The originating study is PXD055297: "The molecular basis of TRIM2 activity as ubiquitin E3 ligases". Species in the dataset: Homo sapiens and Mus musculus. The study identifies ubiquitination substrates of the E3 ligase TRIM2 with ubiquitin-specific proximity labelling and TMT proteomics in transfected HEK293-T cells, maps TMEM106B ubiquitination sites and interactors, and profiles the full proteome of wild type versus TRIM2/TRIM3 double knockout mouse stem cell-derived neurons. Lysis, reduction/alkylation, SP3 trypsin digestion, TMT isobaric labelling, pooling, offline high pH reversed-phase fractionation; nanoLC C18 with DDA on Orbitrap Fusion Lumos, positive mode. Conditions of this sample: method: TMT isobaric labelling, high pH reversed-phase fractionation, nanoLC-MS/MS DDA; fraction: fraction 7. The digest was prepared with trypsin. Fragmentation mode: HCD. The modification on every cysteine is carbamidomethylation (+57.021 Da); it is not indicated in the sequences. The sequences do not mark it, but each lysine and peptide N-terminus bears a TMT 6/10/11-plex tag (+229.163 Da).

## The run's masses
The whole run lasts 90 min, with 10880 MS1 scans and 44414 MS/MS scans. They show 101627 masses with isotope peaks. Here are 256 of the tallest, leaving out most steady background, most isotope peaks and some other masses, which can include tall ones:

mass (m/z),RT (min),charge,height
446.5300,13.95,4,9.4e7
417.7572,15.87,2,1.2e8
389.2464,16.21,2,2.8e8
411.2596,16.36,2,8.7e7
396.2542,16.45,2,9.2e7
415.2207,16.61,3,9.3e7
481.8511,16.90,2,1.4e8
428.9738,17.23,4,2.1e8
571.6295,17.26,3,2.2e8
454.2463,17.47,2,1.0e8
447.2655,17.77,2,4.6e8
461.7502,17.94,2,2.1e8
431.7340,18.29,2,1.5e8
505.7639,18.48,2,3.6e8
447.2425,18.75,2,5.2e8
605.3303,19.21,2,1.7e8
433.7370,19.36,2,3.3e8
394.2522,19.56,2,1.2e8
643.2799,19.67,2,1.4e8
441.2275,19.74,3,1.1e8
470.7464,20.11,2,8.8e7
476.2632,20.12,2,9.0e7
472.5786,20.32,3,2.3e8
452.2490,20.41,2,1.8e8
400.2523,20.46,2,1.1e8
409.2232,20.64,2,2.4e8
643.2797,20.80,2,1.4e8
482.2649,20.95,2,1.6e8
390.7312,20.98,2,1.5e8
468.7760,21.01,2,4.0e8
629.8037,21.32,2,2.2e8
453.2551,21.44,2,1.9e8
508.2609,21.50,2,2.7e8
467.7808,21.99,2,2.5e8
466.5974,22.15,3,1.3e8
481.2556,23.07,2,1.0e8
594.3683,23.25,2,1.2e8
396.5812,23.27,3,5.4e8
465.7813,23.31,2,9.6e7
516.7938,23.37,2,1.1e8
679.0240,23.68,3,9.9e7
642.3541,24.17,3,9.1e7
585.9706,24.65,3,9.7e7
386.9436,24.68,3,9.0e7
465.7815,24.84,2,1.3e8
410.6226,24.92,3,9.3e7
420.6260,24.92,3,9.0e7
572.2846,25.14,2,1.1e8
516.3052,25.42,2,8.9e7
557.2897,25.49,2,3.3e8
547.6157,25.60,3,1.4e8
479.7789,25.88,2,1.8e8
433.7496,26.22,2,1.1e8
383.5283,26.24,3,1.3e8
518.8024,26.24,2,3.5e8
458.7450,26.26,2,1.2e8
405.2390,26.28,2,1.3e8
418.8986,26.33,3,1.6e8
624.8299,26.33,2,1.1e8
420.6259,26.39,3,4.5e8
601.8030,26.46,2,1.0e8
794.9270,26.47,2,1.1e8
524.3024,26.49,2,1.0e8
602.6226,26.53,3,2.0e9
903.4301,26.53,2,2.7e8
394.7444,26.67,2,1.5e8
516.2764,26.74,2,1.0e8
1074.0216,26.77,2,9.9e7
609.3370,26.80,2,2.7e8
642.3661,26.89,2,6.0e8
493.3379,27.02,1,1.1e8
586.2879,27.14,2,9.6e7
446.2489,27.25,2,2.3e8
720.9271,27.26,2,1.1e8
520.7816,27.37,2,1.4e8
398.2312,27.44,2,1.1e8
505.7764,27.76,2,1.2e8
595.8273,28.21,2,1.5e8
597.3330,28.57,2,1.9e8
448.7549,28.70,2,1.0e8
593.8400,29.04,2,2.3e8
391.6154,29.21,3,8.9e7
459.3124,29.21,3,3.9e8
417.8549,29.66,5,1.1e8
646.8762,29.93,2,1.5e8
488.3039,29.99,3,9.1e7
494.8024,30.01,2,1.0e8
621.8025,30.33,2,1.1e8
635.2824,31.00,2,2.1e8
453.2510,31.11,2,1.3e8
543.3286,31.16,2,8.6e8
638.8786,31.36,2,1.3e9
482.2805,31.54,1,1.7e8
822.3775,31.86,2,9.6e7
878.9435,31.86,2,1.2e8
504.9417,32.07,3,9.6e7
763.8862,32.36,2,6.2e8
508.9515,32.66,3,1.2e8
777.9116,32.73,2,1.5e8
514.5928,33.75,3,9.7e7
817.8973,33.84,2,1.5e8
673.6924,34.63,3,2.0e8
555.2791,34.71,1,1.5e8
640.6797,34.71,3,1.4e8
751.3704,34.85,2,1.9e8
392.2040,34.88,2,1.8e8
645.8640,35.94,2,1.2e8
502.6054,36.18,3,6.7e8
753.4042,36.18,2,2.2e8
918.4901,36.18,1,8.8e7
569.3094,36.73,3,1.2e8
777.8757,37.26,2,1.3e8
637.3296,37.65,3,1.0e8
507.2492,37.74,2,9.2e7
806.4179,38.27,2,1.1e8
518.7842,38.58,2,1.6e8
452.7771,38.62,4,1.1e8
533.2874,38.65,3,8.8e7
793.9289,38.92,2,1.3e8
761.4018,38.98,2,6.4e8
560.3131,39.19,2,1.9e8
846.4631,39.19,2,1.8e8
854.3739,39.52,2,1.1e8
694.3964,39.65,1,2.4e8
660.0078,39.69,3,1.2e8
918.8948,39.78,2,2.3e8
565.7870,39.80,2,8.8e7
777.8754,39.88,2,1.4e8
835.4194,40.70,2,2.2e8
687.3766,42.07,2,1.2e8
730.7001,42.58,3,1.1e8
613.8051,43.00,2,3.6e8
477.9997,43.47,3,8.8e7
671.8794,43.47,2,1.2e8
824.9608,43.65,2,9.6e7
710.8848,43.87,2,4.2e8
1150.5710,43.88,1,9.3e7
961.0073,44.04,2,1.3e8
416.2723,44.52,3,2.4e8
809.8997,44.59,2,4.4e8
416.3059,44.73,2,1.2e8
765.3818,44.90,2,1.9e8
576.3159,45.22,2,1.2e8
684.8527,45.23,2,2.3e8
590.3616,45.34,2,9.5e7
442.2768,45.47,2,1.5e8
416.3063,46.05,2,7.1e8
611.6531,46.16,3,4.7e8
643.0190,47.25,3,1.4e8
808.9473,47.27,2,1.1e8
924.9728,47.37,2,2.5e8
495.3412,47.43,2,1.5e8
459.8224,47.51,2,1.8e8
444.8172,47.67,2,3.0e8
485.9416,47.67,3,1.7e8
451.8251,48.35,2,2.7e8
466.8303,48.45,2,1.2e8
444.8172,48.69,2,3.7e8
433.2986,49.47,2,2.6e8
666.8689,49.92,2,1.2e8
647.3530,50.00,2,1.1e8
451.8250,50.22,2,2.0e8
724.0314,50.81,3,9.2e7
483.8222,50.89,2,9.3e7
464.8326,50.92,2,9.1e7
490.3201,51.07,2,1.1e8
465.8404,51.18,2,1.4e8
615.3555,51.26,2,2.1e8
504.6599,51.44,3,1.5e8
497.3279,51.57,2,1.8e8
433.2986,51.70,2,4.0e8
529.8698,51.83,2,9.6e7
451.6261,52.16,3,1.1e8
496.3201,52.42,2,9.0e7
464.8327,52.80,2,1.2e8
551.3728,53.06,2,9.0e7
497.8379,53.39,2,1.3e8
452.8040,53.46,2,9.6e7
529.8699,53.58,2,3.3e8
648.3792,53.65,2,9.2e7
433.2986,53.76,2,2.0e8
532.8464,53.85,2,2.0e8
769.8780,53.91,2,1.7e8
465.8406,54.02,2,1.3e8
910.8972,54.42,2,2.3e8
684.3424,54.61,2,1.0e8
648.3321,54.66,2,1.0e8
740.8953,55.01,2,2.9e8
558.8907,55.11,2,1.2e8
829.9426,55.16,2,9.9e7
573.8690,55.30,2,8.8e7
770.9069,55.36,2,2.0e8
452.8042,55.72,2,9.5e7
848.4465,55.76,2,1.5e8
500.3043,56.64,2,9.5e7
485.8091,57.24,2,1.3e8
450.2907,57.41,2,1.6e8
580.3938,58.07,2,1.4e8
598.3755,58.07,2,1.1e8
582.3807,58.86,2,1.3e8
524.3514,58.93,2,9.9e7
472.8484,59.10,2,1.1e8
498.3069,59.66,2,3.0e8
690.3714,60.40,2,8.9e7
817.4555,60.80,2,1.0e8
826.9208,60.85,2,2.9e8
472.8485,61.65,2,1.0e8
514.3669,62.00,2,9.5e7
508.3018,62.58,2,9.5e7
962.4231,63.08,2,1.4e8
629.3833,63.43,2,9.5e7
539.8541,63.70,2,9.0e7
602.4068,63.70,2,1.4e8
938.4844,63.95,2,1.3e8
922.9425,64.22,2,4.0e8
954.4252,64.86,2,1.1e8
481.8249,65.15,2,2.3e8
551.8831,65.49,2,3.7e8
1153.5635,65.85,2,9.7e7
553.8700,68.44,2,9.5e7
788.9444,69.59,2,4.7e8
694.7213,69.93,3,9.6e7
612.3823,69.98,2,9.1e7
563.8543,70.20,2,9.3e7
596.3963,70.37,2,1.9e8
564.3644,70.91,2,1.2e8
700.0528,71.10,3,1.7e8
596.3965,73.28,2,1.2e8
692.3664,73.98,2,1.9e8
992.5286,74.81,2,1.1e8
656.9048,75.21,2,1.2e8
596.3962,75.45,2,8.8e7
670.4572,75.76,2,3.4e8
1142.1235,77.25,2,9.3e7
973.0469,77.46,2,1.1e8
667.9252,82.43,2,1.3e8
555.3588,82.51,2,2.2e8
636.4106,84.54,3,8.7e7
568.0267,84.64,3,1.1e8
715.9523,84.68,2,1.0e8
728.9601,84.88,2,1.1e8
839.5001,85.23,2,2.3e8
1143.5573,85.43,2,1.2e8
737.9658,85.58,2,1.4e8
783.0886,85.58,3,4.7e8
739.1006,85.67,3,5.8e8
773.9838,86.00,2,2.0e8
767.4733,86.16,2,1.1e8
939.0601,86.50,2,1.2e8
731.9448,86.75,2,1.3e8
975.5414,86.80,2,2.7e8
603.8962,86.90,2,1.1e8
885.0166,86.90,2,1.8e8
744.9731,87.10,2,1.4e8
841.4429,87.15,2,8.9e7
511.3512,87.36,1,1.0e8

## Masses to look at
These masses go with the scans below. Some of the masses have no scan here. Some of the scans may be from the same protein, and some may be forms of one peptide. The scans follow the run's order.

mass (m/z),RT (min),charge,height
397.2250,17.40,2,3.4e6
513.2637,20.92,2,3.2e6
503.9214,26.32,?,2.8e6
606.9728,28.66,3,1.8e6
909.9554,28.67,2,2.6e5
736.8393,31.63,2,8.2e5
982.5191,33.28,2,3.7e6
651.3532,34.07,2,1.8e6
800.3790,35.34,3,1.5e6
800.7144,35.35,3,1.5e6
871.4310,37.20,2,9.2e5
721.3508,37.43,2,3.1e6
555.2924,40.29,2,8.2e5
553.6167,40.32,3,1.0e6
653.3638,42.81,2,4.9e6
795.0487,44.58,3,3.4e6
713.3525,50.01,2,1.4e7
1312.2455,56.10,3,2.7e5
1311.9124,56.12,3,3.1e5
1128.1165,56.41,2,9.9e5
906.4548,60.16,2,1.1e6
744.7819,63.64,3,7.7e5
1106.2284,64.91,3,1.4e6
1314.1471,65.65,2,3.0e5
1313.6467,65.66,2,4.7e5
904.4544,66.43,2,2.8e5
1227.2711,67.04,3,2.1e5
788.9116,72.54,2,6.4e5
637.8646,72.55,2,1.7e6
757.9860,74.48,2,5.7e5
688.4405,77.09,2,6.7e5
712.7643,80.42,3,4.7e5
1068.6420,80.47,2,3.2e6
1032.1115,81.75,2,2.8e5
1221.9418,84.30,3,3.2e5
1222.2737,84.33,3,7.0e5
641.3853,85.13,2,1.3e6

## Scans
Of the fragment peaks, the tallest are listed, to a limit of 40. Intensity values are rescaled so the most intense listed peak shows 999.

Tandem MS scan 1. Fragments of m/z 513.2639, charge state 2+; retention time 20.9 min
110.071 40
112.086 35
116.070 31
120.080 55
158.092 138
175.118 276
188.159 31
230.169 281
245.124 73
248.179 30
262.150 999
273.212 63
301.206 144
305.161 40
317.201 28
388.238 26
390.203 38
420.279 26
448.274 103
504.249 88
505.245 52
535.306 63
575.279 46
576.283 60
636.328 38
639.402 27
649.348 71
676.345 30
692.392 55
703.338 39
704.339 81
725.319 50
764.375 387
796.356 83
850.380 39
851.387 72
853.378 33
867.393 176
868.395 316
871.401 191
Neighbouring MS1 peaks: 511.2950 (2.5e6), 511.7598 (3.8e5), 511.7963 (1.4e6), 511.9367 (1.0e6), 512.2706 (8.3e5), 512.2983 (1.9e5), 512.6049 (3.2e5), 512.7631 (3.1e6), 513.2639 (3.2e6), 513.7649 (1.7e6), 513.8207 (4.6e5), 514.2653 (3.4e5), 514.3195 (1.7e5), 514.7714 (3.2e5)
Suggested sequence: AFSNDSR (99%)
From: Transducin beta-like protein 2 (Tbl2, Q9R099)
Fragment ions: y2 at 262.150; b5 at 764.375; intact tag at 230.169; y1 at 175.118; b1 at 301.206; y1-NH3 at 158.092; b2 at 448.274; y2-NH3 at 245.124; b4 at 649.348; a1 at 273.212; b3 at 535.306; immonium F at 120.080; y6 at 725.319; immonium R-NH3 at 112.086; a2 at 420.279

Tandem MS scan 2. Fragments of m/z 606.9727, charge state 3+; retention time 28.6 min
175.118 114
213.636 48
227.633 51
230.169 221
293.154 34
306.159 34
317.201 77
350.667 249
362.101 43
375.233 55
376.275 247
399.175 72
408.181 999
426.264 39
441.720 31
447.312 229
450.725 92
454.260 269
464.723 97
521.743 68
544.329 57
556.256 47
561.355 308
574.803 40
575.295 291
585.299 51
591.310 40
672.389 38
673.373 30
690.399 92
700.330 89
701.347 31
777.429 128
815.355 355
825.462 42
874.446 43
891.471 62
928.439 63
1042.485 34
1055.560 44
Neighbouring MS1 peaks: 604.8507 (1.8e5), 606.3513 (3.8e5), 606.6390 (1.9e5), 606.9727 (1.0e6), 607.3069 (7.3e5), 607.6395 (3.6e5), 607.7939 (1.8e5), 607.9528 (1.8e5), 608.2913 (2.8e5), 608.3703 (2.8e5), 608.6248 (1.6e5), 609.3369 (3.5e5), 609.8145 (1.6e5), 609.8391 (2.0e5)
Suggested sequence: SHMDDLNSENAK (99%)
From: Golgb1 protein (Golgb1, B2RWW2)
Fragment ions: b5^2 at 408.181; b5 at 815.355; y3 at 561.355; b2 at 454.260; b4^2 at 350.667; y1 at 376.275; y2 at 447.312; intact tag at 230.169; y5 at 777.429; b6^2 at 464.723; y4 at 690.399; b4 at 700.330; b1 at 317.201; b5-H2O^2 at 399.175; b7^2 at 521.743; b6 at 928.439; y6 at 891.471; y3-NH3 at 544.329; b2^2 at 227.633; b3 at 585.299; b8-H2O^2 at 556.256; int. MDD at 362.101; y6-NH3 at 874.446; a2 at 426.264; y4-H2O at 672.389; b3^2 at 293.154; b7 at 1042.485; y4-NH3 at 673.373

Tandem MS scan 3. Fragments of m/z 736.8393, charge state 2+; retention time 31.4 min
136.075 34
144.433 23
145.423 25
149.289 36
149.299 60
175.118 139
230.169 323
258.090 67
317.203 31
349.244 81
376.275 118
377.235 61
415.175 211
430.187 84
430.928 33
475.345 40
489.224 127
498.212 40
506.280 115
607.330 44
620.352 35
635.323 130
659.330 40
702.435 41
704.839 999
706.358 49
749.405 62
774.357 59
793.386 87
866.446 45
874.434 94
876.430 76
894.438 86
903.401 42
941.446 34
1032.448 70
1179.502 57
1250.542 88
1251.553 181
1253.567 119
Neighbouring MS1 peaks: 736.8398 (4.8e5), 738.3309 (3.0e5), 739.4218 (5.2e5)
Suggested sequence: FEEASTM[Oxidation]PCR (99%)
From: Transducin beta-like protein 2 (Tbl2, Q9R099)
Fragment ions: prec-CH4SO^2 at 704.839; intact tag at 230.169; y3-NH3 at 415.175; y1 at 175.118; b3 at 635.323; b2 at 506.280; b5 at 793.386; b6 at 894.438; a1 at 349.244; b6-H2O at 876.430; b1 at 377.235; y7-CH4SO at 774.357; b4 at 706.358; a6 at 866.446; a3 at 607.330; y8-CH4SO at 903.401

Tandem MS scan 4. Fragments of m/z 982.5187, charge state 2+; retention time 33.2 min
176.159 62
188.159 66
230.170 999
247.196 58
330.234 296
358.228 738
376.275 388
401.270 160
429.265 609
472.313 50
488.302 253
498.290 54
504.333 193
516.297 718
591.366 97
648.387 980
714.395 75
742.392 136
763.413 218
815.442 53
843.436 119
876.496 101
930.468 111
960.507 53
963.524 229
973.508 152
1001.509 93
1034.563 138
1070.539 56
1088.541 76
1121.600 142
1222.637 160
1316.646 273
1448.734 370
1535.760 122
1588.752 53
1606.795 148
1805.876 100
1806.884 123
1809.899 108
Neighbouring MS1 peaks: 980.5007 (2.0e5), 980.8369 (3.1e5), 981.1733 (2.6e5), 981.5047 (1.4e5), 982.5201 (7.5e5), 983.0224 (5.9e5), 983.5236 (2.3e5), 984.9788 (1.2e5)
Suggested sequence: QASPETSASLDGSQK (99%)
From: Golgb1 protein (Golgb1, B2RWW2)
Fragment ions: intact tag at 230.170; y4 at 648.387; b1 at 358.228; b3 at 516.297; b2 at 429.265; y1 at 376.275; y12 at 1448.734; a1 at 330.234; b11 at 1316.646; a3 at 488.302; y7 at 963.524; y5 at 763.413; y2 at 504.333; a2 at 401.270; y10 at 1222.637; prec-H2O^2 at 973.508; y14 at 1606.795; y9 at 1121.600; y8 at 1034.563; b5 at 742.392; y13 at 1535.760; b6 at 843.436; b7 at 930.468; y6 at 876.496; y3 at 591.366; b8 at 1001.509; b9 at 1088.541; a5 at 714.395; b9-H2O at 1070.539; b3-H2O at 498.290; a6 at 815.442; b14 at 1588.752

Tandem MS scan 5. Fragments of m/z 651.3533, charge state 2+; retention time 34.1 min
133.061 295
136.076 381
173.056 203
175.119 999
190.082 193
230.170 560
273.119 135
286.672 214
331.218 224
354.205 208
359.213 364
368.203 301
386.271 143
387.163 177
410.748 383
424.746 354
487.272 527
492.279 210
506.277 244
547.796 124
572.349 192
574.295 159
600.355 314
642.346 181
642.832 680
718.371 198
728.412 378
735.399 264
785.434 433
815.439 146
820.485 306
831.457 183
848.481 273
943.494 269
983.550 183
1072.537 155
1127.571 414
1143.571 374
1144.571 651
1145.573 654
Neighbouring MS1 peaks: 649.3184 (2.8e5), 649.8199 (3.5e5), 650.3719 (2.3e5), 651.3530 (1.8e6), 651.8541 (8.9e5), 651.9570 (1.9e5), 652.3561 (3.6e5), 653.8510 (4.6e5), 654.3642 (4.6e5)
Suggested sequence: EQLQGLNDR (99%)
From: Alpha-internexin (Ina, P46660) (or a close relative)
Fragment ions: y1 at 175.119; prec-NH3^2 at 642.832; intact tag at 230.170; b2 at 487.272; b5 at 785.434; b4 at 728.412; b1 at 359.213; b3 at 600.355; y8 at 943.494; a1 at 331.218; prec-H2O^2 at 642.346; y3-NH3 at 387.163; y5 at 574.295; y7 at 815.439; y2-NH3 at 273.119

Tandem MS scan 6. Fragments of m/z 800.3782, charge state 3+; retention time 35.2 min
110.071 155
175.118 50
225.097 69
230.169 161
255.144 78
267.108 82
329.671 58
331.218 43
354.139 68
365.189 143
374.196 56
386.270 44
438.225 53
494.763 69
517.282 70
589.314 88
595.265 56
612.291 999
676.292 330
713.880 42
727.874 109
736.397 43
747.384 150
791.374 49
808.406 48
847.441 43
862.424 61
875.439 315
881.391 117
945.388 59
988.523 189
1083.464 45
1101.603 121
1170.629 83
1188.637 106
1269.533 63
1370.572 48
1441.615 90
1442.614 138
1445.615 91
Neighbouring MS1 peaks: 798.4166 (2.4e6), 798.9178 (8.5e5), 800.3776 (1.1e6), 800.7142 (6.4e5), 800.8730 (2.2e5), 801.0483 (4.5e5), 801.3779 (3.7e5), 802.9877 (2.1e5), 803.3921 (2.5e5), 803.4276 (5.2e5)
Suggested sequence: SSGQSAQLLSHEPGDPPCM[Oxidation]R (90%)
From: Nuclear pore complex protein Nup93 (Nup93, Q8BJ71)
Fragment ions: y5-CH4SO at 612.291; y5 at 676.292; b7 at 875.439; b8 at 988.523; intact tag at 230.169; immonium H at 110.071; b6 at 747.384; b9 at 1101.603; y8-CH4SO at 881.391; b12^2 at 727.874; b10 at 1188.637; b4 at 589.314; b10-H2O at 1170.629; int. SHE at 354.139; b15^2 at 862.424; y8 at 945.388; y1 at 175.118; a7 at 847.441

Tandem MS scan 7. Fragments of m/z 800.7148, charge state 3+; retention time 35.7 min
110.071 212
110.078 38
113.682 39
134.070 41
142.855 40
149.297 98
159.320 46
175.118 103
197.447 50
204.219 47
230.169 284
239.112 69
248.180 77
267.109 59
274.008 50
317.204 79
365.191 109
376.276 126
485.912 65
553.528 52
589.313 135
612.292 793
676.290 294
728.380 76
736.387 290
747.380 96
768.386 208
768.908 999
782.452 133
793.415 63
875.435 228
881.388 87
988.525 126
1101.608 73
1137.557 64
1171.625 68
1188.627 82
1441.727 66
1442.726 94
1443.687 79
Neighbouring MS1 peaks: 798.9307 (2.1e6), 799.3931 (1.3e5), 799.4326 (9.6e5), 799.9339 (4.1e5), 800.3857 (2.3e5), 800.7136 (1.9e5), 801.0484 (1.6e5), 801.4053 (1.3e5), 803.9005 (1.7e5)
Suggested sequence: SSGQSAQLLSHEPGDPPCM[Oxidation]R as its M+1 isotope (70%); SSGQSAQLLSHEPGDP[Oxidation]PCMR as its M+1 isotope (10%); SSGQSAQLLSHEPGDPP[Oxidation]CMR as its M+1 isotope (10%)
From: Nuclear pore complex protein Nup93 (Nup93, Q8BJ71)
Fragment ions (top candidate): y5-CH4SO at 612.292; y5 at 676.290; intact tag at 230.169; b7 at 875.435; immonium H at 110.071; b4 at 589.313; b8 at 988.525; y1 at 175.118; b6 at 747.380; y8-CH4SO at 881.388; b10 at 1188.627; b1 at 317.204; b9 at 1101.608; b10-NH3 at 1171.625

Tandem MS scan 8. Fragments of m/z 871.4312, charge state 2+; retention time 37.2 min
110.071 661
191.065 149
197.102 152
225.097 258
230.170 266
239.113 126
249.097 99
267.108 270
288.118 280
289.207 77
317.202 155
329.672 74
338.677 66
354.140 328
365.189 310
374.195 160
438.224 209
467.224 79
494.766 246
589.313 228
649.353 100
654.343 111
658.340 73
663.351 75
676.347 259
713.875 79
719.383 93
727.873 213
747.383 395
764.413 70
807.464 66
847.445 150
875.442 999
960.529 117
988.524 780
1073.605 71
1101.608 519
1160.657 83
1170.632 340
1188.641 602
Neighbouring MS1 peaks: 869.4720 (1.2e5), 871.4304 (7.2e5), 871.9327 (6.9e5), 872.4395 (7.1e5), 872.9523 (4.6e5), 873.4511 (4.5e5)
Compared with scan 6, this peptide measures about 657.26 Da lighter. Recurring here: that scan's b4, b6, b7, b8, b9, b10 and b12^2. Shifted by that mass: that scan's y8 to 288.118 (y3 here).
Suggested sequence: SSGQSAQLLSHEPGD (99%)
From: Nuclear pore complex protein Nup93 (Nup93, Q8BJ71)
Fragment ions: b7 at 875.442; b8 at 988.524; immonium H at 110.071; b10 at 1188.641; b9 at 1101.608; b6 at 747.383; b10-H2O at 1170.632; int. SHE at 354.140; y3 at 288.118; int. HE at 267.108; intact tag at 230.170; b5 at 676.347; int. SH at 225.097; b4 at 589.313; b12^2 at 727.873; b1 at 317.202; int. SH-CO at 197.102; a7 at 847.445; y2 at 191.065; int. HE-CO at 239.113; a8 at 960.529; b11-H2O^2 at 654.343; int. HE-H2O at 249.097; a6 at 719.383; int. LSHE at 467.224; a1 at 289.207; b11^2 at 663.351; b5-H2O at 658.340

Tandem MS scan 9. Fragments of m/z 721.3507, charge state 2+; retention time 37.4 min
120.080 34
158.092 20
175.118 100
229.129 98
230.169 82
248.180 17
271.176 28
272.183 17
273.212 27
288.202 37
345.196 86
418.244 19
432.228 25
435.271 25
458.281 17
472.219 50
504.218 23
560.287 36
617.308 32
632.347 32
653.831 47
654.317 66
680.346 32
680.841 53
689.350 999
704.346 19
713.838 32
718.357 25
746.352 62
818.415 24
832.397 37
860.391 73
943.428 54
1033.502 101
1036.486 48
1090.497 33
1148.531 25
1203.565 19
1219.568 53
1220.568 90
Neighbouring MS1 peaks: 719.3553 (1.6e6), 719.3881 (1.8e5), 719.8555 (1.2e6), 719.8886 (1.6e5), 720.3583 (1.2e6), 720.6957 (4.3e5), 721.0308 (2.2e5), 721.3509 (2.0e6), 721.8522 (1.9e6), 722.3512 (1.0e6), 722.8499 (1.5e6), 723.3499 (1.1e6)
Suggested sequence: DSQGENM[Oxidation]FLR (99%)
From: Nuclear pore complex protein Nup93 (Nup93, Q8BJ71)
Fragment ions: prec-CH4SO^2 at 689.350; y9-CH4SO at 1033.502; y1 at 175.118; b1 at 345.196; intact tag at 230.169; b6 at 860.391; b5 at 746.352; b7-CH4SO at 943.428; y2 at 288.202; a6 at 832.397; b3 at 560.287; immonium F at 120.080; b8-CH4SO at 1090.497; y5-CH4SO at 632.347; b4 at 617.308; y2-NH3 at 271.176; a5 at 718.357; b2 at 432.228; y3 at 435.271; y7-CH4SO at 818.415; y1-NH3 at 158.092; y3-NH3 at 418.244

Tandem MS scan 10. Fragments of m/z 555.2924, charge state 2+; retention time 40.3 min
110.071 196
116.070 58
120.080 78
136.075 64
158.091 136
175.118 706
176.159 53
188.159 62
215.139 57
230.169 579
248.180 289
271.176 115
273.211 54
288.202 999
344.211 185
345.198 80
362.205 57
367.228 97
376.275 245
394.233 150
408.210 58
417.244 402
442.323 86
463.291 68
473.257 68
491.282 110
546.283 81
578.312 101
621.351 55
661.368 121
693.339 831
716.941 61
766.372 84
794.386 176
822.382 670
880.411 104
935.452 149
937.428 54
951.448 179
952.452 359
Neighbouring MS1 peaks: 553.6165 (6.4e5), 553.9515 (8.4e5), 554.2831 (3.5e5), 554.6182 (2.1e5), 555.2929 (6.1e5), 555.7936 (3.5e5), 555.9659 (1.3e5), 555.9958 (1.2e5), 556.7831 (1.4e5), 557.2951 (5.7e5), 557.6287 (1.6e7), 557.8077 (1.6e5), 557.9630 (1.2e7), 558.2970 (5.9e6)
Suggested sequence: NFSDEIR (99%)
From: Nuclear pore complex protein Nup93 (Nup93, Q8BJ71)
Fragment ions: y2 at 288.202; b4 at 693.339; y1 at 175.118; b5 at 822.382; intact tag at 230.169; y3 at 417.244; b1 at 344.211; a5 at 794.386; y1-NH3 at 158.091; y2-NH3 at 271.176; b2 at 491.282; b3 at 578.312; y6 at 766.372; prec-H2O^2 at 546.283; immonium F at 120.080

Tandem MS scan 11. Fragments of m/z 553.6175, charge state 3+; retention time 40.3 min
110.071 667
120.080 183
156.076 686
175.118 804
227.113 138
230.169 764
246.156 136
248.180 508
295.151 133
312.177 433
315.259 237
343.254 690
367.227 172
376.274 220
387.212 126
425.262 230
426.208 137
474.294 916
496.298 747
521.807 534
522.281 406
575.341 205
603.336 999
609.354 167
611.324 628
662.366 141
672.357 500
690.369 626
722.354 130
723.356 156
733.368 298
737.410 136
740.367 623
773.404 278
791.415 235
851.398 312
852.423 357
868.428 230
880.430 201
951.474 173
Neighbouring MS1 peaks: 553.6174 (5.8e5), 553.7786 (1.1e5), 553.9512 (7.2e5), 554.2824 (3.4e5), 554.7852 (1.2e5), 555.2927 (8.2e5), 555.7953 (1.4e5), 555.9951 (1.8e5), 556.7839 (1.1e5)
Suggested sequence: IMESTQEDALHR (99%)
From: Golgb1 protein (Golgb1, B2RWW2)
Fragment ions: b3 at 603.336; b2 at 474.294; y1 at 175.118; intact tag at 230.169; y4 at 496.298; b1 at 343.254; immonium H at 110.071; y5 at 611.324; b4 at 690.369; y6 at 740.367; b4-H2O at 672.357; y2 at 312.177; y7-NH3 at 851.398; b5-H2O at 773.404; a1 at 315.259; b5 at 791.415; y3 at 425.262; y7 at 868.428; a3 at 575.341; y2-NH3 at 295.151; y6-H2O at 722.354

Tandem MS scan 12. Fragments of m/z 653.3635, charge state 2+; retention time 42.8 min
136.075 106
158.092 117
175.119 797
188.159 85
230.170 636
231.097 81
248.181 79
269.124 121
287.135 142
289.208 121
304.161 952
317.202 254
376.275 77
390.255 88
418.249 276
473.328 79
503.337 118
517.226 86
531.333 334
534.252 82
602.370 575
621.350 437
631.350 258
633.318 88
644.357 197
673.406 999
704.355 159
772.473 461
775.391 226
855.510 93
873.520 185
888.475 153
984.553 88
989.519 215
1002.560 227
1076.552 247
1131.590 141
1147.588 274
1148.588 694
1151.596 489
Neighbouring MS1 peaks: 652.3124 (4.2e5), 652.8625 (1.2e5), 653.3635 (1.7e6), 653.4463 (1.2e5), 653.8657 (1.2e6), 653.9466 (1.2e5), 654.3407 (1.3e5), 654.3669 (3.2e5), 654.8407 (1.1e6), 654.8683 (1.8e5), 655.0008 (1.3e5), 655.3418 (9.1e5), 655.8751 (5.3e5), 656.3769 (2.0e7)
Suggested sequence: STLAAVTEER (99%)
From: Golgb1 protein (Golgb1, B2RWW2)
Fragment ions: b5 at 673.406; y2 at 304.161; y1 at 175.119; intact tag at 230.170; b4 at 602.370; b6 at 772.473; b3 at 531.333; b2 at 418.249; b1 at 317.202; b8 at 1002.560; y7 at 775.391; y9 at 989.519; prec-H2O^2 at 644.357; b7 at 873.520; y6 at 704.355; y8 at 888.475; y2-NH3 at 287.135; a1 at 289.208; a3 at 503.337; y1-NH3 at 158.092; b7-H2O at 855.510; a2 at 390.255; y5 at 633.318; b8-H2O at 984.553; y4-NH3 at 517.226; y4 at 534.252; int. TE at 231.097

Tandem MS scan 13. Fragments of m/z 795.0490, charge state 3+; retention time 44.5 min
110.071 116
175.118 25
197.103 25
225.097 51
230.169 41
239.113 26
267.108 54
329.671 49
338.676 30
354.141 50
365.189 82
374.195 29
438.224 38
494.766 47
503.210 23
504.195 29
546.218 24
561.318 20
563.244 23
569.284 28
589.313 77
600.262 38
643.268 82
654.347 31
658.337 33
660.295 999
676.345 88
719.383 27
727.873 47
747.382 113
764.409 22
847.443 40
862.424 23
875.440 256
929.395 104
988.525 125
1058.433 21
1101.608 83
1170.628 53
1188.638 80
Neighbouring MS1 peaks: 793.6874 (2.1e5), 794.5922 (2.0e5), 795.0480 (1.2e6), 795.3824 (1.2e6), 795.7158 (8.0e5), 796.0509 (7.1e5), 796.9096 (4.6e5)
Relative to scan 6, the neutral mass is about 15.99 Da lighter. Shared peaks include that scan's b6, b7, b8, b9, b10, b12^2, b15^2 and y1. Moved by the same mass: scan 6's y5 to 660.295, y8 to 929.395.
Suggested sequence: SSGQSAQLLSHEPGDPPCMR (99%)
From: Nuclear pore complex protein Nup93 (Nup93, Q8BJ71)
Fragment ions: y5 at 660.295; b7 at 875.440; b8 at 988.525; immonium H at 110.071; b6 at 747.382; y8 at 929.395; b5 at 676.345; b9 at 1101.608; y5-NH3 at 643.268; b10 at 1188.638; b4 at 589.313; int. HE at 267.108; b10-H2O at 1170.628; int. SH at 225.097; int. SHE at 354.141; b12^2 at 727.873; intact tag at 230.169; a7 at 847.443; b5-H2O at 658.337; b11-H2O^2 at 654.347; a6 at 719.383; int. HE-CO at 239.113; y1 at 175.118; int. SH-CO at 197.103; y4-NH3 at 546.218; y4 at 563.244; b15^2 at 862.424; y9 at 1058.433; a4 at 561.318

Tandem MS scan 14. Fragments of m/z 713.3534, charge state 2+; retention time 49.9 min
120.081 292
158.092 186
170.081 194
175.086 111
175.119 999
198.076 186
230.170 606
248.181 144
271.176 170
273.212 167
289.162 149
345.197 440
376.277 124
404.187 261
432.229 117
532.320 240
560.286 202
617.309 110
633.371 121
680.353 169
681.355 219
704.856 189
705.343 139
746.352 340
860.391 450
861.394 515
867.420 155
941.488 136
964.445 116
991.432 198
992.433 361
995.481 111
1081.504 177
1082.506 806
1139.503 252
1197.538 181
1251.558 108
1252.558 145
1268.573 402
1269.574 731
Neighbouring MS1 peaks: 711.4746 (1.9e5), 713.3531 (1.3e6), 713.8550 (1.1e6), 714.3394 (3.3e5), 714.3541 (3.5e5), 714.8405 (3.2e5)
Relative to scan 9, the neutral mass is about 15.99 Da lighter. Recurring here: that scan's b1, b2, b3, b4, b5, b6 and y1.
Suggested sequence: DSQGENMFLR (99%)
From: Nuclear pore complex protein Nup93 (Nup93, Q8BJ71)
Fragment ions: y1 at 175.119; intact tag at 230.170; b6 at 860.391; b1 at 345.197; b5 at 746.352; immonium F at 120.081; b3 at 560.286; b7 at 991.432; y1-NH3 at 158.092; y9 at 1081.504; y2-NH3 at 271.176; y5 at 680.353; b2 at 432.229; b4 at 617.309

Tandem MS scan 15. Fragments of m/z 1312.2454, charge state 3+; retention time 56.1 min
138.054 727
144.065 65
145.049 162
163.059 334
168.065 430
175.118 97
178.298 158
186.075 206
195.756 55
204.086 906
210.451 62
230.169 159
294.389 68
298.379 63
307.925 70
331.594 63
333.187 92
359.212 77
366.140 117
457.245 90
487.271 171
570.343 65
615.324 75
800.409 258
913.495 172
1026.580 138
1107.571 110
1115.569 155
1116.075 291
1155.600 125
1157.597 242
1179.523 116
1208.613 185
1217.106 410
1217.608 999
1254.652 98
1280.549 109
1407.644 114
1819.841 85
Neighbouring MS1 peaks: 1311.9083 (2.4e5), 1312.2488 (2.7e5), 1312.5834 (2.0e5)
Suggested sequence: EQQGQLLEVGWN[Glycan:HexNAc2Hex8]NTASAR as its M+2 isotope (90%)
From: Tetraspanin-13 (Tspan13, Q9D8C2)
Fragment ions: Y1^2+i at 1217.608; HexNAc at 204.086; HexNAc fragment at 138.054; HexNAc-2H2O at 168.065; Y1^2 at 1217.106; Y0^2+i at 1116.075; b5 at 800.409; HexNAc-H2O at 186.075; b6 at 913.495; b2 at 487.271; intact tag at 230.169; Y0^2 at 1115.569; b7 at 1026.580; HexHexNAc at 366.140; y1 at 175.118; y3 at 333.187; b1 at 359.212; b3 at 615.324; HexNAc fragment at 144.065

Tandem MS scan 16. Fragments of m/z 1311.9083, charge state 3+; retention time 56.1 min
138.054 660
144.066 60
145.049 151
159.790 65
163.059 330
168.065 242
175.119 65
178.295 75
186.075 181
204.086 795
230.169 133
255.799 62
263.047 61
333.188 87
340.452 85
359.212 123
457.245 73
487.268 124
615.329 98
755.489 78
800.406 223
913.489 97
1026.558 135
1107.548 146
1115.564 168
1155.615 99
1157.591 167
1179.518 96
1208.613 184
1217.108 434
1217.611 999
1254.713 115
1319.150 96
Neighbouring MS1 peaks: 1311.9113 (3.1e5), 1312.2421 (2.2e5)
Suggested sequence: EQQGQLLEVGWN[Glycan:HexNAc2Hex8]NTASAR as its M+1 isotope (90%)
From: Tetraspanin-13 (Tspan13, Q9D8C2)
Fragment ions: Y1^2+i at 1217.611; HexNAc at 204.086; HexNAc fragment at 138.054; Y1^2 at 1217.108; HexNAc-2H2O at 168.065; b5 at 800.406; HexNAc-H2O at 186.075; Y0^2 at 1115.564; b7 at 1026.558; intact tag at 230.169; b2 at 487.268; b1 at 359.212; b8 at 1155.615; b3 at 615.329; b6 at 913.489; y3 at 333.188; y1 at 175.119; HexNAc fragment at 144.066

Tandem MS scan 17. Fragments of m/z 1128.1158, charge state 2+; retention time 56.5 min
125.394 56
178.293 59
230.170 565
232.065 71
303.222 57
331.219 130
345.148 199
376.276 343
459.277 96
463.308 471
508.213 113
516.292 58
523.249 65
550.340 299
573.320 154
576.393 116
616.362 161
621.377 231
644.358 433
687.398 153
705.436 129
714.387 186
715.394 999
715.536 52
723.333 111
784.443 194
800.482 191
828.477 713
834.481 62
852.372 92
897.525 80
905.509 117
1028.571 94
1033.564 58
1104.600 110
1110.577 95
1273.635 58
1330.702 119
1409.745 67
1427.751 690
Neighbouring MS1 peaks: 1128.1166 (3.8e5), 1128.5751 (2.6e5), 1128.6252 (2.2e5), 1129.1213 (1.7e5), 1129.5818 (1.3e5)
Suggested sequence: TQGGAALPPEAQAEELSK (99%)
From: Golgb1 protein (Golgb1, B2RWW2)
Fragment ions: b6 at 715.394; b7 at 828.477; y11 at 1427.751; intact tag at 230.170; y2 at 463.308; b5 at 644.358; y1 at 376.276; a7 at 800.482; y11^2 at 714.387; a5 at 616.362; b4 at 573.320; a6 at 687.398; b1 at 331.219; y4 at 705.436; y10 at 1330.702; y6 at 905.509; y3 at 576.393; y8 at 1104.600; b2 at 459.277; y11-H2O at 1409.745; int. PPEAQ at 523.249; y5 at 834.481; b3 at 516.292; y7 at 1033.564; a1 at 303.222

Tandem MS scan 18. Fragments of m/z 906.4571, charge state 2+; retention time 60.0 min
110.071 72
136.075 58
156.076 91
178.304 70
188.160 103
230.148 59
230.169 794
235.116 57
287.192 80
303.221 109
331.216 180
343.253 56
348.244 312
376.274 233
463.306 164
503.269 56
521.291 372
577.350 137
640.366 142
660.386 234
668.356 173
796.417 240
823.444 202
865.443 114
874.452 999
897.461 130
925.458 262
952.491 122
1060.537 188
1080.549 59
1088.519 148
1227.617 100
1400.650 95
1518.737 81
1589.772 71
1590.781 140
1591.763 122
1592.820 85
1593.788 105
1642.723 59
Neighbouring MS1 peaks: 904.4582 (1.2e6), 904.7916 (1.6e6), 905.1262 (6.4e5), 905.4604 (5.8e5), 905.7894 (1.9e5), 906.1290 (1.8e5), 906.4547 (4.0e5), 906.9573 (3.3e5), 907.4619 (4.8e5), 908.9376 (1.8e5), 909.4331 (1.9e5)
Suggested sequence: TW[Trp->Kynurenin]FQEYM[Oxidation]NSK (90%)
From: Nuclear pore complex protein Nup93 (Nup93, Q8BJ71)
Fragment ions: prec-CH4SO^2 at 874.452; intact tag at 230.169; b2 at 521.291; b5 at 925.458; b4 at 796.417; y4-CH4SO at 660.386; y1 at 376.274; y5-CH4SO at 823.444; b1 at 331.216; b3 at 668.356; y2 at 463.306; b6 at 1088.519; a3 at 640.366; y3 at 577.350; a5 at 897.461; y6-CH4SO at 952.491; a1 at 303.221; y8-CH4SO at 1227.617; y7-CH4SO at 1080.549; immonium Y at 136.075

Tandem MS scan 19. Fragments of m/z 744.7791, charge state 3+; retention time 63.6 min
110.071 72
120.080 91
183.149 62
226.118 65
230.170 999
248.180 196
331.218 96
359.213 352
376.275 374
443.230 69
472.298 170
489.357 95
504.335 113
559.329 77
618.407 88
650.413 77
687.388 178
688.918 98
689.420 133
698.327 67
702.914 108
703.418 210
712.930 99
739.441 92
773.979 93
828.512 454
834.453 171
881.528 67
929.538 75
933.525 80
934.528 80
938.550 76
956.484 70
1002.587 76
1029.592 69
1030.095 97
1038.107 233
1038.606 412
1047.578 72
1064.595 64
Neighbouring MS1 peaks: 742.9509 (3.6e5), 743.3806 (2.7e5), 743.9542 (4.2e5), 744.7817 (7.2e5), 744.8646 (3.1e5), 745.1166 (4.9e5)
Suggested sequence: EISQFVNKPNLQK (99%)
From: Golgb1 protein (Golgb1, B2RWW2)
Fragment ions: intact tag at 230.170; y5 at 828.512; y1 at 376.275; b1 at 359.213; b4 at 687.388; b5 at 834.453; b2 at 472.298; y2 at 504.335; b8^2 at 702.914; a1 at 331.218; immonium F at 120.080; b6+i at 934.528; b6 at 933.525; y7^2 at 650.413; b3 at 559.329; b7 at 1047.578

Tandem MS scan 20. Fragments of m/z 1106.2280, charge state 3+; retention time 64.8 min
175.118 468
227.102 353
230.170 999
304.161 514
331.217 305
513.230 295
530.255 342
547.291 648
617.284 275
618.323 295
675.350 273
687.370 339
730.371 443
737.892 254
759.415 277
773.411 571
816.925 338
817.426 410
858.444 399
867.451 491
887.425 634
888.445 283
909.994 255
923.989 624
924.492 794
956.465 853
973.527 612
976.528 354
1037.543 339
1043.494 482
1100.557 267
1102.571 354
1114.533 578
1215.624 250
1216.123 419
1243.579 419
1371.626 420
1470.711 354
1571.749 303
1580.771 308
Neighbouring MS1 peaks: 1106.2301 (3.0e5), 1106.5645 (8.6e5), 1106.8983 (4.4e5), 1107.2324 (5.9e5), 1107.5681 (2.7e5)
Suggested sequence: TSEAGPDKETASTLVQEASPELSPEER (99%)
From: Cholesin (Chlsn, Q9CXL3)
Fragment ions: intact tag at 230.170; y8 at 956.465; b14^2+i at 924.492; b3 at 547.291; b7 at 887.425; b14^2 at 923.989; b15^2 at 973.527; y10 at 1114.533; b11^2 at 773.411; y2 at 304.161; b13^2 at 867.451; y9 at 1043.494; y1 at 175.118; y6 at 730.371; y12 at 1371.626; y11 at 1243.579; y20^2+i at 1216.123; b12^2+i at 817.426; b13-H2O^2 at 858.444; y13 at 1470.711; int. PE at 227.102; y4 at 530.255; b9^2 at 687.370; b16^2 at 1037.543; b12^2 at 816.925; b1 at 331.217; y4-NH3 at 513.230; b4 at 618.323; y5 at 617.284; b5 at 675.350; prec-NH3^3 at 1100.557; b10^2 at 737.892; y20^2 at 1215.624

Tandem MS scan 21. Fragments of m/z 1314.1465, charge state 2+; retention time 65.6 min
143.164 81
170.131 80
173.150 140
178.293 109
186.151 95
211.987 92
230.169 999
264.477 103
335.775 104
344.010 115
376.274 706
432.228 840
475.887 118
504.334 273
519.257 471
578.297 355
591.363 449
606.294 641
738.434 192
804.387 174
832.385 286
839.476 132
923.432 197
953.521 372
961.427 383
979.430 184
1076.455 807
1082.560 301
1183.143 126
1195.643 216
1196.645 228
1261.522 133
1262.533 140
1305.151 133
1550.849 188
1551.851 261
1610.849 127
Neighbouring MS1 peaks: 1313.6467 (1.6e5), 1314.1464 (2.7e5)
Suggested sequence: SDSSPEEN[Deamidated]GQAVLENTFSQK as its M+1 isotope (90%)
From: Golgb1 protein (Golgb1, B2RWW2)
Fragment ions: intact tag at 230.169; b2 at 432.228; b8 at 1076.455; y1 at 376.274; b4 at 606.294; b3 at 519.257; y3 at 591.363; b7 at 961.427; y6 at 953.521; a4 at 578.297; y7 at 1082.560; b6 at 832.385; y2 at 504.334; y12+i at 1551.851; y8+i at 1196.645; y8 at 1195.643; y4 at 738.434; y12 at 1550.849; a6 at 804.387; b10+i at 1262.533; prec-NH3^2 at 1305.151; b10 at 1261.522; y5 at 839.476

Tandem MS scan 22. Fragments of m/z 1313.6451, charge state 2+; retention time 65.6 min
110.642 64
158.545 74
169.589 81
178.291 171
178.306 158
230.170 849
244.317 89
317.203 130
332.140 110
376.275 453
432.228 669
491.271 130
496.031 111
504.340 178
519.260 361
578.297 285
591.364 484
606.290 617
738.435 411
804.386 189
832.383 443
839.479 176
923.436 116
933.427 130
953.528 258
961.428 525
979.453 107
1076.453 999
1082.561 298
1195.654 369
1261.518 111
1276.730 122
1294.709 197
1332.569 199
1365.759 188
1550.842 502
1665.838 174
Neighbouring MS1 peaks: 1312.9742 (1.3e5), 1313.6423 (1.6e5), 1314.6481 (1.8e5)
Suggested sequence: SDSSPEEN[Deamidated]GQAVLENTFSQK (99%)
From: Golgb1 protein (Golgb1, B2RWW2)
Fragment ions: b8 at 1076.453; intact tag at 230.170; b2 at 432.228; b4 at 606.290; b7 at 961.428; y12 at 1550.842; y3 at 591.364; y1 at 376.275; b6 at 832.383; y4 at 738.435; y8 at 1195.654; b3 at 519.260; y7 at 1082.561; a4 at 578.297; y6 at 953.528; b11 at 1332.569; y9 at 1294.709; a6 at 804.386; y10 at 1365.759; y2 at 504.340; y5 at 839.479; y13 at 1665.838; b1 at 317.203; a7 at 933.427; a3 at 491.271; b10 at 1261.518

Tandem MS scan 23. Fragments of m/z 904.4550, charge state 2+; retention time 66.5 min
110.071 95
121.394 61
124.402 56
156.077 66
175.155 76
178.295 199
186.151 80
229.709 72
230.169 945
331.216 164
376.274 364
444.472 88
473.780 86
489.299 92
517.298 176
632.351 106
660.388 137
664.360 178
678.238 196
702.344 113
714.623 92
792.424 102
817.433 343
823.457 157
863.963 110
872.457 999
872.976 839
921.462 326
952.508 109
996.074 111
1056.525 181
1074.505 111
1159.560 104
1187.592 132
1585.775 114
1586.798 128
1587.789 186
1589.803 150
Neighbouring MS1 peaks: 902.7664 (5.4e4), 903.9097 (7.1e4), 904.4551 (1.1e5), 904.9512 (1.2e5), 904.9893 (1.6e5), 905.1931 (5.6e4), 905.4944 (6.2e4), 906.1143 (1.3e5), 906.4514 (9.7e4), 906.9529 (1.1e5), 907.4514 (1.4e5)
Relative to scan 18, this peptide measures about 4.00 Da lighter. Shared peaks include that scan's b1 and y1. Shifted by that mass: that scan's b2 to 517.298, b3 to 664.360, b4 to 792.424, b5 to 921.462.
Suggested sequence: TWFQEYM[Oxidation]NSK (99%)
From: Nuclear pore complex protein Nup93 (Nup93, Q8BJ71)
Fragment ions: intact tag at 230.169; y1 at 376.274; b5 at 921.462; b3 at 664.360; b2 at 517.298; b1 at 331.216; y4-CH4SO at 660.388; b4 at 792.424; a2 at 489.299
Apparently also in the isolation window: VEEDVASDLVM[Oxidation]K [z=2] - b4 at 702.344; b6 at 872.457; b8 at 1074.505; b9 at 1187.592

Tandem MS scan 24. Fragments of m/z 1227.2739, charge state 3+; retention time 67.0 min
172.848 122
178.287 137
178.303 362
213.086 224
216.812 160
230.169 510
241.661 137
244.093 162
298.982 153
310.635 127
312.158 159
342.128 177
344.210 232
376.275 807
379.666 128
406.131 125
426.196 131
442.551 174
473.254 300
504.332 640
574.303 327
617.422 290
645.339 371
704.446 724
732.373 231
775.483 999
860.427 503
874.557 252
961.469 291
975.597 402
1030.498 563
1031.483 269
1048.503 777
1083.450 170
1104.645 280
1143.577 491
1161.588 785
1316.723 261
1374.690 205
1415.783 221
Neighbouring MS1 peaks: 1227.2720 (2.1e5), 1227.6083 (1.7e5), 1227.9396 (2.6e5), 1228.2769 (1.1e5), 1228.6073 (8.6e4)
Suggested sequence: NETASQTSLPDVNNEGDQAVM[Oxidation]EETVASLQK (99%)
From: Golgb1 protein (Golgb1, B2RWW2)
Fragment ions: y5 at 775.483; y1 at 376.275; b9 at 1161.588; b8 at 1048.503; y4 at 704.446; y2 at 504.332; b8-H2O at 1030.498; intact tag at 230.169; b6 at 860.427; b9-H2O at 1143.577; y7 at 975.597; b4 at 645.339; b3 at 574.303; b2 at 473.254; b7 at 961.469; y3 at 617.422; y8 at 1104.645; b8-NH3 at 1031.483; y10-CH4SO at 1316.723; y6 at 874.557; b1 at 344.210; b5 at 732.373; int. PD at 213.086; y11-CH4SO at 1415.783; int. NE at 244.093; int. PDVN at 426.196

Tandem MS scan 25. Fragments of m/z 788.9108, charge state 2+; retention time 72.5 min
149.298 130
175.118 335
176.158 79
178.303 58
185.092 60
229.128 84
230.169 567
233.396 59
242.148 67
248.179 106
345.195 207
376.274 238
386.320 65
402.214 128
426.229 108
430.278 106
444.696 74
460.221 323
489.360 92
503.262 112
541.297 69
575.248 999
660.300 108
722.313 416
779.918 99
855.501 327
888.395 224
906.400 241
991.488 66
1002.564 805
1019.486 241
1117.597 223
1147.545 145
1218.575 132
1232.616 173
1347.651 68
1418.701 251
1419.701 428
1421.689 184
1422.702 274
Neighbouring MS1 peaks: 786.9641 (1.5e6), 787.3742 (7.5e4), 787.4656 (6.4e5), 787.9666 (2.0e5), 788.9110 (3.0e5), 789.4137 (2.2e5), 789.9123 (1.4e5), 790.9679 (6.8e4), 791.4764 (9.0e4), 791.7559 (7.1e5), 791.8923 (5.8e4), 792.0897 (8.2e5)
Suggested sequence: DDDFPSLQAIAR (99%)
From: E3 ubiquitin-protein ligase ZNF598 (Znf598, Q80YR4)
Fragment ions: b3 at 575.248; y9 at 1002.564; intact tag at 230.169; b4 at 722.313; y1 at 175.118; y8 at 855.501; b2 at 460.221; b6 at 906.400; b7 at 1019.486; b6-H2O at 888.395; y10 at 1117.597; b1 at 345.195; y11 at 1232.616; b8 at 1147.545; b9 at 1218.575; int. PSLQ at 426.229; y4 at 430.278; y2-NH3 at 229.128; y5-NH3 at 541.297; int. LQ at 242.148; a7 at 991.488; int. PS at 185.092

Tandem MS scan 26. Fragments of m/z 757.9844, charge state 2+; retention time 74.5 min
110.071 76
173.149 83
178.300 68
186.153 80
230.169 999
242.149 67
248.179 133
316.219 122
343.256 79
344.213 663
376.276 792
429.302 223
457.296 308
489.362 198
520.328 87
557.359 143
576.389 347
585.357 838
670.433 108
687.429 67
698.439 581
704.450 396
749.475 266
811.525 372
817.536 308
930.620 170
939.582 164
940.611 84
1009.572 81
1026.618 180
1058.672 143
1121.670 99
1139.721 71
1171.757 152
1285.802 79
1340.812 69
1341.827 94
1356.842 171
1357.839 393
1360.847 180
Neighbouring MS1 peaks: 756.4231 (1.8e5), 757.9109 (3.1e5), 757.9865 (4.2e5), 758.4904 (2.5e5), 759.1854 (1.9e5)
Suggested sequence: NLQLIQSIK (99%)
From: E3 ubiquitin-protein ligase ZNF598 (Znf598, Q80YR4)
Fragment ions: intact tag at 230.169; b3 at 585.357; y1 at 376.276; b1 at 344.213; b4 at 698.439; y4 at 704.450; b5 at 811.525; y3 at 576.389; b2 at 457.296; y5 at 817.536; prec-NH3^2 at 749.475; a2 at 429.302; y2 at 489.362; b7 at 1026.618; y6 at 930.620; b6 at 939.582; y8 at 1171.757; y7 at 1058.672; a3 at 557.359; a1 at 316.219; int. LQ at 242.149; y4-NH3 at 687.429

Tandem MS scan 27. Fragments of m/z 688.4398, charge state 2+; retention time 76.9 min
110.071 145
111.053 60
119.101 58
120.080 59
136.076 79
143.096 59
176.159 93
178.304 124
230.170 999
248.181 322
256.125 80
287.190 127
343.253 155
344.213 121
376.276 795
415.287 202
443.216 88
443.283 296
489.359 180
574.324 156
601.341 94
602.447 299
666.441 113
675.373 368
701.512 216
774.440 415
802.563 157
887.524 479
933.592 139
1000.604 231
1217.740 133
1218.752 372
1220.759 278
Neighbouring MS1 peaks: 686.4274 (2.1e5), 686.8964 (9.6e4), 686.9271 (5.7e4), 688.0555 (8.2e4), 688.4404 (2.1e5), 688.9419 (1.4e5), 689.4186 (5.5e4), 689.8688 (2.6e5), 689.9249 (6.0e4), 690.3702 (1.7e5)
Suggested sequence: GGVMTVLIK (99%)
From: Heat shock cognate 71 kDa protein (Hspa8, P63017) (or a close relative)
Fragment ions: intact tag at 230.170; y1 at 376.276; b7 at 887.524; b6 at 774.440; b5 at 675.373; y3 at 602.447; b3 at 443.283; b8 at 1000.604; y4 at 701.512; a3 at 415.287; y2 at 489.359; y5 at 802.563; b4 at 574.324; y6 at 933.592; b1 at 287.190; b2 at 344.213

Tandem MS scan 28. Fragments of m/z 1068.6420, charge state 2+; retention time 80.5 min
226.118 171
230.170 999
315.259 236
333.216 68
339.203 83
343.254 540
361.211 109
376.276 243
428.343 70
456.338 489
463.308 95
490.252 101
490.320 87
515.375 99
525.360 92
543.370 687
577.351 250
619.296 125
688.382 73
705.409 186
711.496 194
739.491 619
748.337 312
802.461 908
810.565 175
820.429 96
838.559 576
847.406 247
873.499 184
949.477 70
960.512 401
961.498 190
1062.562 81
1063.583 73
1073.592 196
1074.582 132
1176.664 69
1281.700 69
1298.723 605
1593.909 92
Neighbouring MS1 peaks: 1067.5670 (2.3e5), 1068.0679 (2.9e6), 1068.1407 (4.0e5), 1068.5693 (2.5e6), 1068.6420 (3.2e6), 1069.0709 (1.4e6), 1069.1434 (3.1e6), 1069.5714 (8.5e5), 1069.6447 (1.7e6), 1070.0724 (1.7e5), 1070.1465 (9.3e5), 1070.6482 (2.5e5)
Suggested sequence: LLSPVVPQISAPQSNK (99%)
From: Nuclear pore complex protein Nup93 (Nup93, Q8BJ71)
Fragment ions: intact tag at 230.170; y5 at 802.461; b3 at 543.370; b5 at 739.491; y10 at 1298.723; b6 at 838.559; b1 at 343.254; b2 at 456.338; y3 at 577.351; y1 at 376.276; a1 at 315.259; a5 at 711.496; y4 at 705.409; y6 at 873.499; a6 at 810.565; int. PQ at 226.118; a3 at 515.375; y13 at 1593.909; b3-H2O at 525.360; y2 at 490.320; int. PQI at 339.203; y4-NH3 at 688.382; a2 at 428.343; y10-NH3 at 1281.700

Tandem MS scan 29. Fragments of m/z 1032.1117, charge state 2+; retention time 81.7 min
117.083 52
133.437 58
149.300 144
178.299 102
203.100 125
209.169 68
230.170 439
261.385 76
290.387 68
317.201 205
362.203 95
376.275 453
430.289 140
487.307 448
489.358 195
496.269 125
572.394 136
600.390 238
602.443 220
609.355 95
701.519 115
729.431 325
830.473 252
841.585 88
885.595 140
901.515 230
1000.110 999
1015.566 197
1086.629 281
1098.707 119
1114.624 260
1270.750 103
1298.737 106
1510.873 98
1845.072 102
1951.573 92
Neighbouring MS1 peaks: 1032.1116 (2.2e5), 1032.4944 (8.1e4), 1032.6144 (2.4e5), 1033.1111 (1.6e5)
Against scan 27, the neutral mass is about 687.34 Da heavier. Shared peaks include scan 27's y1, y2, y3 and y4.
Suggested sequence: SLGIETAGGVM[Oxidation]TVLIK (70%); SLGLETAGGVM[Oxidation]TVLIK (25%)
From: Heat shock cognate 71 kDa protein (Hspa8, P63017) (or a close relative)
Fragment ions (top candidate): prec-CH4SO^2 at 1000.110; y1 at 376.275; b3 at 487.307; intact tag at 230.170; b5 at 729.431; a10 at 1086.629; b10 at 1114.624; b6 at 830.473; b4 at 600.390; b7 at 901.515; y3 at 602.443; b1 at 317.201; b9 at 1015.566; y2 at 489.358; y6-CH4SO at 885.595; b2 at 430.289; a4 at 572.394; y9-CH4SO at 1098.707; y4 at 701.519; b14-CH4SO at 1510.873

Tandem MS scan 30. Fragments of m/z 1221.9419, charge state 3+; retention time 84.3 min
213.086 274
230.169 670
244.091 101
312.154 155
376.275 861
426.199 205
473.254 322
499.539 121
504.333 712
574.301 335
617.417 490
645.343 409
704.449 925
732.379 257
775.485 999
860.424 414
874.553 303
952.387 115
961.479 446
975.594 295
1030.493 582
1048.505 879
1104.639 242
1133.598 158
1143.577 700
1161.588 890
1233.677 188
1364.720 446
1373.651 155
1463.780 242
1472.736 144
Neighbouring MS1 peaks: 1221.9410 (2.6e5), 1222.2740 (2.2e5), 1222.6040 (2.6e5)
Relative to scan 24, this peptide measures about 16.00 Da lighter. Recurring here: that scan's y1, y2, y3, y4, y5, y6, y7 and y8.
Suggested sequence: NETASQTSLPDVNNEGDQAVMEETVASLQK (99%)
From: Golgb1 protein (Golgb1, B2RWW2)
Fragment ions: y5 at 775.485; y4 at 704.449; b9 at 1161.588; b8 at 1048.505; y1 at 376.275; y2 at 504.333; b9-H2O at 1143.577; intact tag at 230.169; b8-H2O at 1030.493; y3 at 617.417; b7 at 961.479; y10 at 1364.720; b6 at 860.424; b4 at 645.343; b3 at 574.301; b2 at 473.254; y6 at 874.553; y7 at 975.594; int. PD at 213.086; b5 at 732.379; y8 at 1104.639; y11 at 1463.780; int. PDVN at 426.199; y9 at 1233.677; a9 at 1133.598; int. PDV at 312.154; b11 at 1373.651; b12 at 1472.736; int. NE at 244.091

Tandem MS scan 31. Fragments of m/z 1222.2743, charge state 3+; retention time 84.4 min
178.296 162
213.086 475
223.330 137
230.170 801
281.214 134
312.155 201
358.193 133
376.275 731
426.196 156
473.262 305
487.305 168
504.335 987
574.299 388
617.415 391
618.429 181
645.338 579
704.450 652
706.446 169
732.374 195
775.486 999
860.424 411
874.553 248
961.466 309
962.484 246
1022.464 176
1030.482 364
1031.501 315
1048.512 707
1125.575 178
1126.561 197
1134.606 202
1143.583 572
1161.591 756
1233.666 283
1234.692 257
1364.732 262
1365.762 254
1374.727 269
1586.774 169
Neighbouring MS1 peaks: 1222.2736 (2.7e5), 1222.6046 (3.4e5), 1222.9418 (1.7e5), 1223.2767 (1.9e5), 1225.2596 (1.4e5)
Suggested sequence: NETASQTSLPDVNNEGDQAVMEETVASLQK as its M+1 isotope (98%)
From: Golgb1 protein (Golgb1, B2RWW2)
Fragment ions: y5 at 775.486; y2 at 504.335; intact tag at 230.170; b9 at 1161.591; y1 at 376.275; b8 at 1048.512; y4 at 704.450; b4 at 645.338; b9-H2O at 1143.583; int. PD at 213.086; b6 at 860.424; y3 at 617.415; b3 at 574.299; b8-H2O at 1030.482; b8-NH3 at 1031.501; b7 at 961.466; b2 at 473.262; y9 at 1233.666; y10 at 1364.732; y6 at 874.553; int. PDV at 312.155; b5 at 732.374; b13 at 1586.774; y2-NH3 at 487.305; int. PDVN at 426.196

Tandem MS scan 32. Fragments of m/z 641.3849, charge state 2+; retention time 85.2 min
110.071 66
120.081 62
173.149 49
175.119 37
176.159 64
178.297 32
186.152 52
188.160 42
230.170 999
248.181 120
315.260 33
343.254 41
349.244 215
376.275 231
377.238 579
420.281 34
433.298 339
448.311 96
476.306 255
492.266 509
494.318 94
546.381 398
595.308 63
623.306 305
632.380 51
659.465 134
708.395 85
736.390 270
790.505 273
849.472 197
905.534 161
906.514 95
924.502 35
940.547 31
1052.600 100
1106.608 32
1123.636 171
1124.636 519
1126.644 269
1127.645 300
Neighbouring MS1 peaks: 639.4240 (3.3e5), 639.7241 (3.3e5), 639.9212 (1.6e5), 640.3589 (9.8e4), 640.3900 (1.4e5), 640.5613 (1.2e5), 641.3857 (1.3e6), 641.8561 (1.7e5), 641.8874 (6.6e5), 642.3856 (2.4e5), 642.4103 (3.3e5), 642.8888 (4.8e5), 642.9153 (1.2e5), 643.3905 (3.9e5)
Suggested sequence: FDMILGK (99%)
From: Nuclear pore complex protein Nup93 (Nup93, Q8BJ71)
Fragment ions: intact tag at 230.170; b1 at 377.238; b2 at 492.266; y3 at 546.381; y2 at 433.298; b3 at 623.306; y5 at 790.505; b4 at 736.390; y1 at 376.275; a1 at 349.244; b5 at 849.472; y6 at 905.534; y4 at 659.465; a4 at 708.395; a3 at 595.308; immonium F at 120.081; prec-H2O^2 at 632.380

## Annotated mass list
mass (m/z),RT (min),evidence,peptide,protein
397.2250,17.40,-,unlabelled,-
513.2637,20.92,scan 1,AFSNDSR,Tbl2
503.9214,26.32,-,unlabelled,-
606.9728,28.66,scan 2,SHMDDLNSENAK,Golgb1
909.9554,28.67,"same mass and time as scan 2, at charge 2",SHMDDLNSENAK,Golgb1
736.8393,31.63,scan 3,FEEASTM[Oxidation]PCR,Tbl2
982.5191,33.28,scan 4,QASPETSASLDGSQK,Golgb1
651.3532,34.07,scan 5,EQLQGLNDR,Ina (or a close relative)
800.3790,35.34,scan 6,SSGQSAQLLSHEPGDPPCM[Oxidation]R,Nup93
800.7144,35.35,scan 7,SSGQSAQLLSHEPGDPPCM[Oxidation]R as its M+1 isotope (site uncertain),Nup93
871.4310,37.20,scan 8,SSGQSAQLLSHEPGD,Nup93
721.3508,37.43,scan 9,DSQGENM[Oxidation]FLR,Nup93
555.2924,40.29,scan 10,NFSDEIR,Nup93
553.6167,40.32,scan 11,IMESTQEDALHR,Golgb1
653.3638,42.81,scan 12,STLAAVTEER,Golgb1
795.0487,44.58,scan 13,SSGQSAQLLSHEPGDPPCMR,Nup93
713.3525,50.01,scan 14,DSQGENMFLR,Nup93
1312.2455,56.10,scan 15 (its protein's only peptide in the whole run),EQQGQLLEVGWN[Glycan:HexNAc2Hex8]NTASAR as its M+2 isotope,Tspan13 (rests on one peptide)
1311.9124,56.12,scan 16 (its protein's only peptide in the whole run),EQQGQLLEVGWN[Glycan:HexNAc2Hex8]NTASAR as its M+1 isotope,Tspan13 (rests on one peptide)
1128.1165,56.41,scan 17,TQGGAALPPEAQAEELSK,Golgb1
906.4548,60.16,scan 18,TW[Trp->Kynurenin]FQEYM[Oxidation]NSK,Nup93
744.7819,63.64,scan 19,EISQFVNKPNLQK,Golgb1
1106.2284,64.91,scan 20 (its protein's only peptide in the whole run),TSEAGPDKETASTLVQEASPELSPEER,Chlsn (rests on one peptide)
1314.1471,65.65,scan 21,SDSSPEEN[Deamidated]GQAVLENTFSQK as its M+1 isotope,Golgb1
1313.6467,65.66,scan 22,SDSSPEEN[Deamidated]GQAVLENTFSQK,Golgb1
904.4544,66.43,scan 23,TWFQEYM[Oxidation]NSK,Nup93
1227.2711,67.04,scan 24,NETASQTSLPDVNNEGDQAVM[Oxidation]EETVASLQK,Golgb1
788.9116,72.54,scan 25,DDDFPSLQAIAR,Znf598
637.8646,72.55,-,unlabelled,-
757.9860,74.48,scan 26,NLQLIQSIK,Znf598
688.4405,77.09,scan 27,GGVMTVLIK,Hspa8 (or a close relative)
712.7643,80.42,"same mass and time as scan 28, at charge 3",LLSPVVPQISAPQSNK,Nup93
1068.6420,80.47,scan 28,LLSPVVPQISAPQSNK,Nup93
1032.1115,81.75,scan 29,SLGIETAGGVM[Oxidation]TVLIK (I or L uncertain),Hspa8 (or a close relative)
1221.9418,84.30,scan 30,NETASQTSLPDVNNEGDQAVMEETVASLQK,Golgb1
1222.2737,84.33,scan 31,NETASQTSLPDVNNEGDQAVMEETVASLQK as its M+1 isotope,Golgb1
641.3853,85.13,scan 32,FDMILGK,Nup93

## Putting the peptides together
- Scans 1 and 3: 2 peptides of Transducin beta-like protein 2 (Tbl2, Q9R099). These scans cover residues 282-288 and 322-331 of its 442 residues.
- Scans 2, 4, 11, 12, 17, 19, 21, 22, 24, 30 and 31: 8 peptides of Golgb1 protein (Golgb1, B2RWW2). These scans cover residues 45-56, 119-136, 441-483, 546-565, 738-747, 2505-2516 and 2987-3001 of its 3238 residues.
- Scans 6, 7, 8, 9, 10, 13, 14, 18, 23, 28 and 32: 7 peptides of Nuclear pore complex protein Nup93 (Nup93, Q8BJ71). These scans cover residues 350-359, 505-524, 559-568, 580-586, 645-660 and 736-742 of its 819 residues.
- Scans 25 and 26: 2 peptides of E3 ubiquitin-protein ligase ZNF598 (Znf598, Q80YR4). These scans cover residues 761-769 and 894-905 of its 908 residues.
- Scans 27 and 29: 2 peptides of Heat shock cognate 71 kDa protein (Hspa8, P63017). These scans cover residues 400-415 of its 646 residues. Each could also come from a close relative.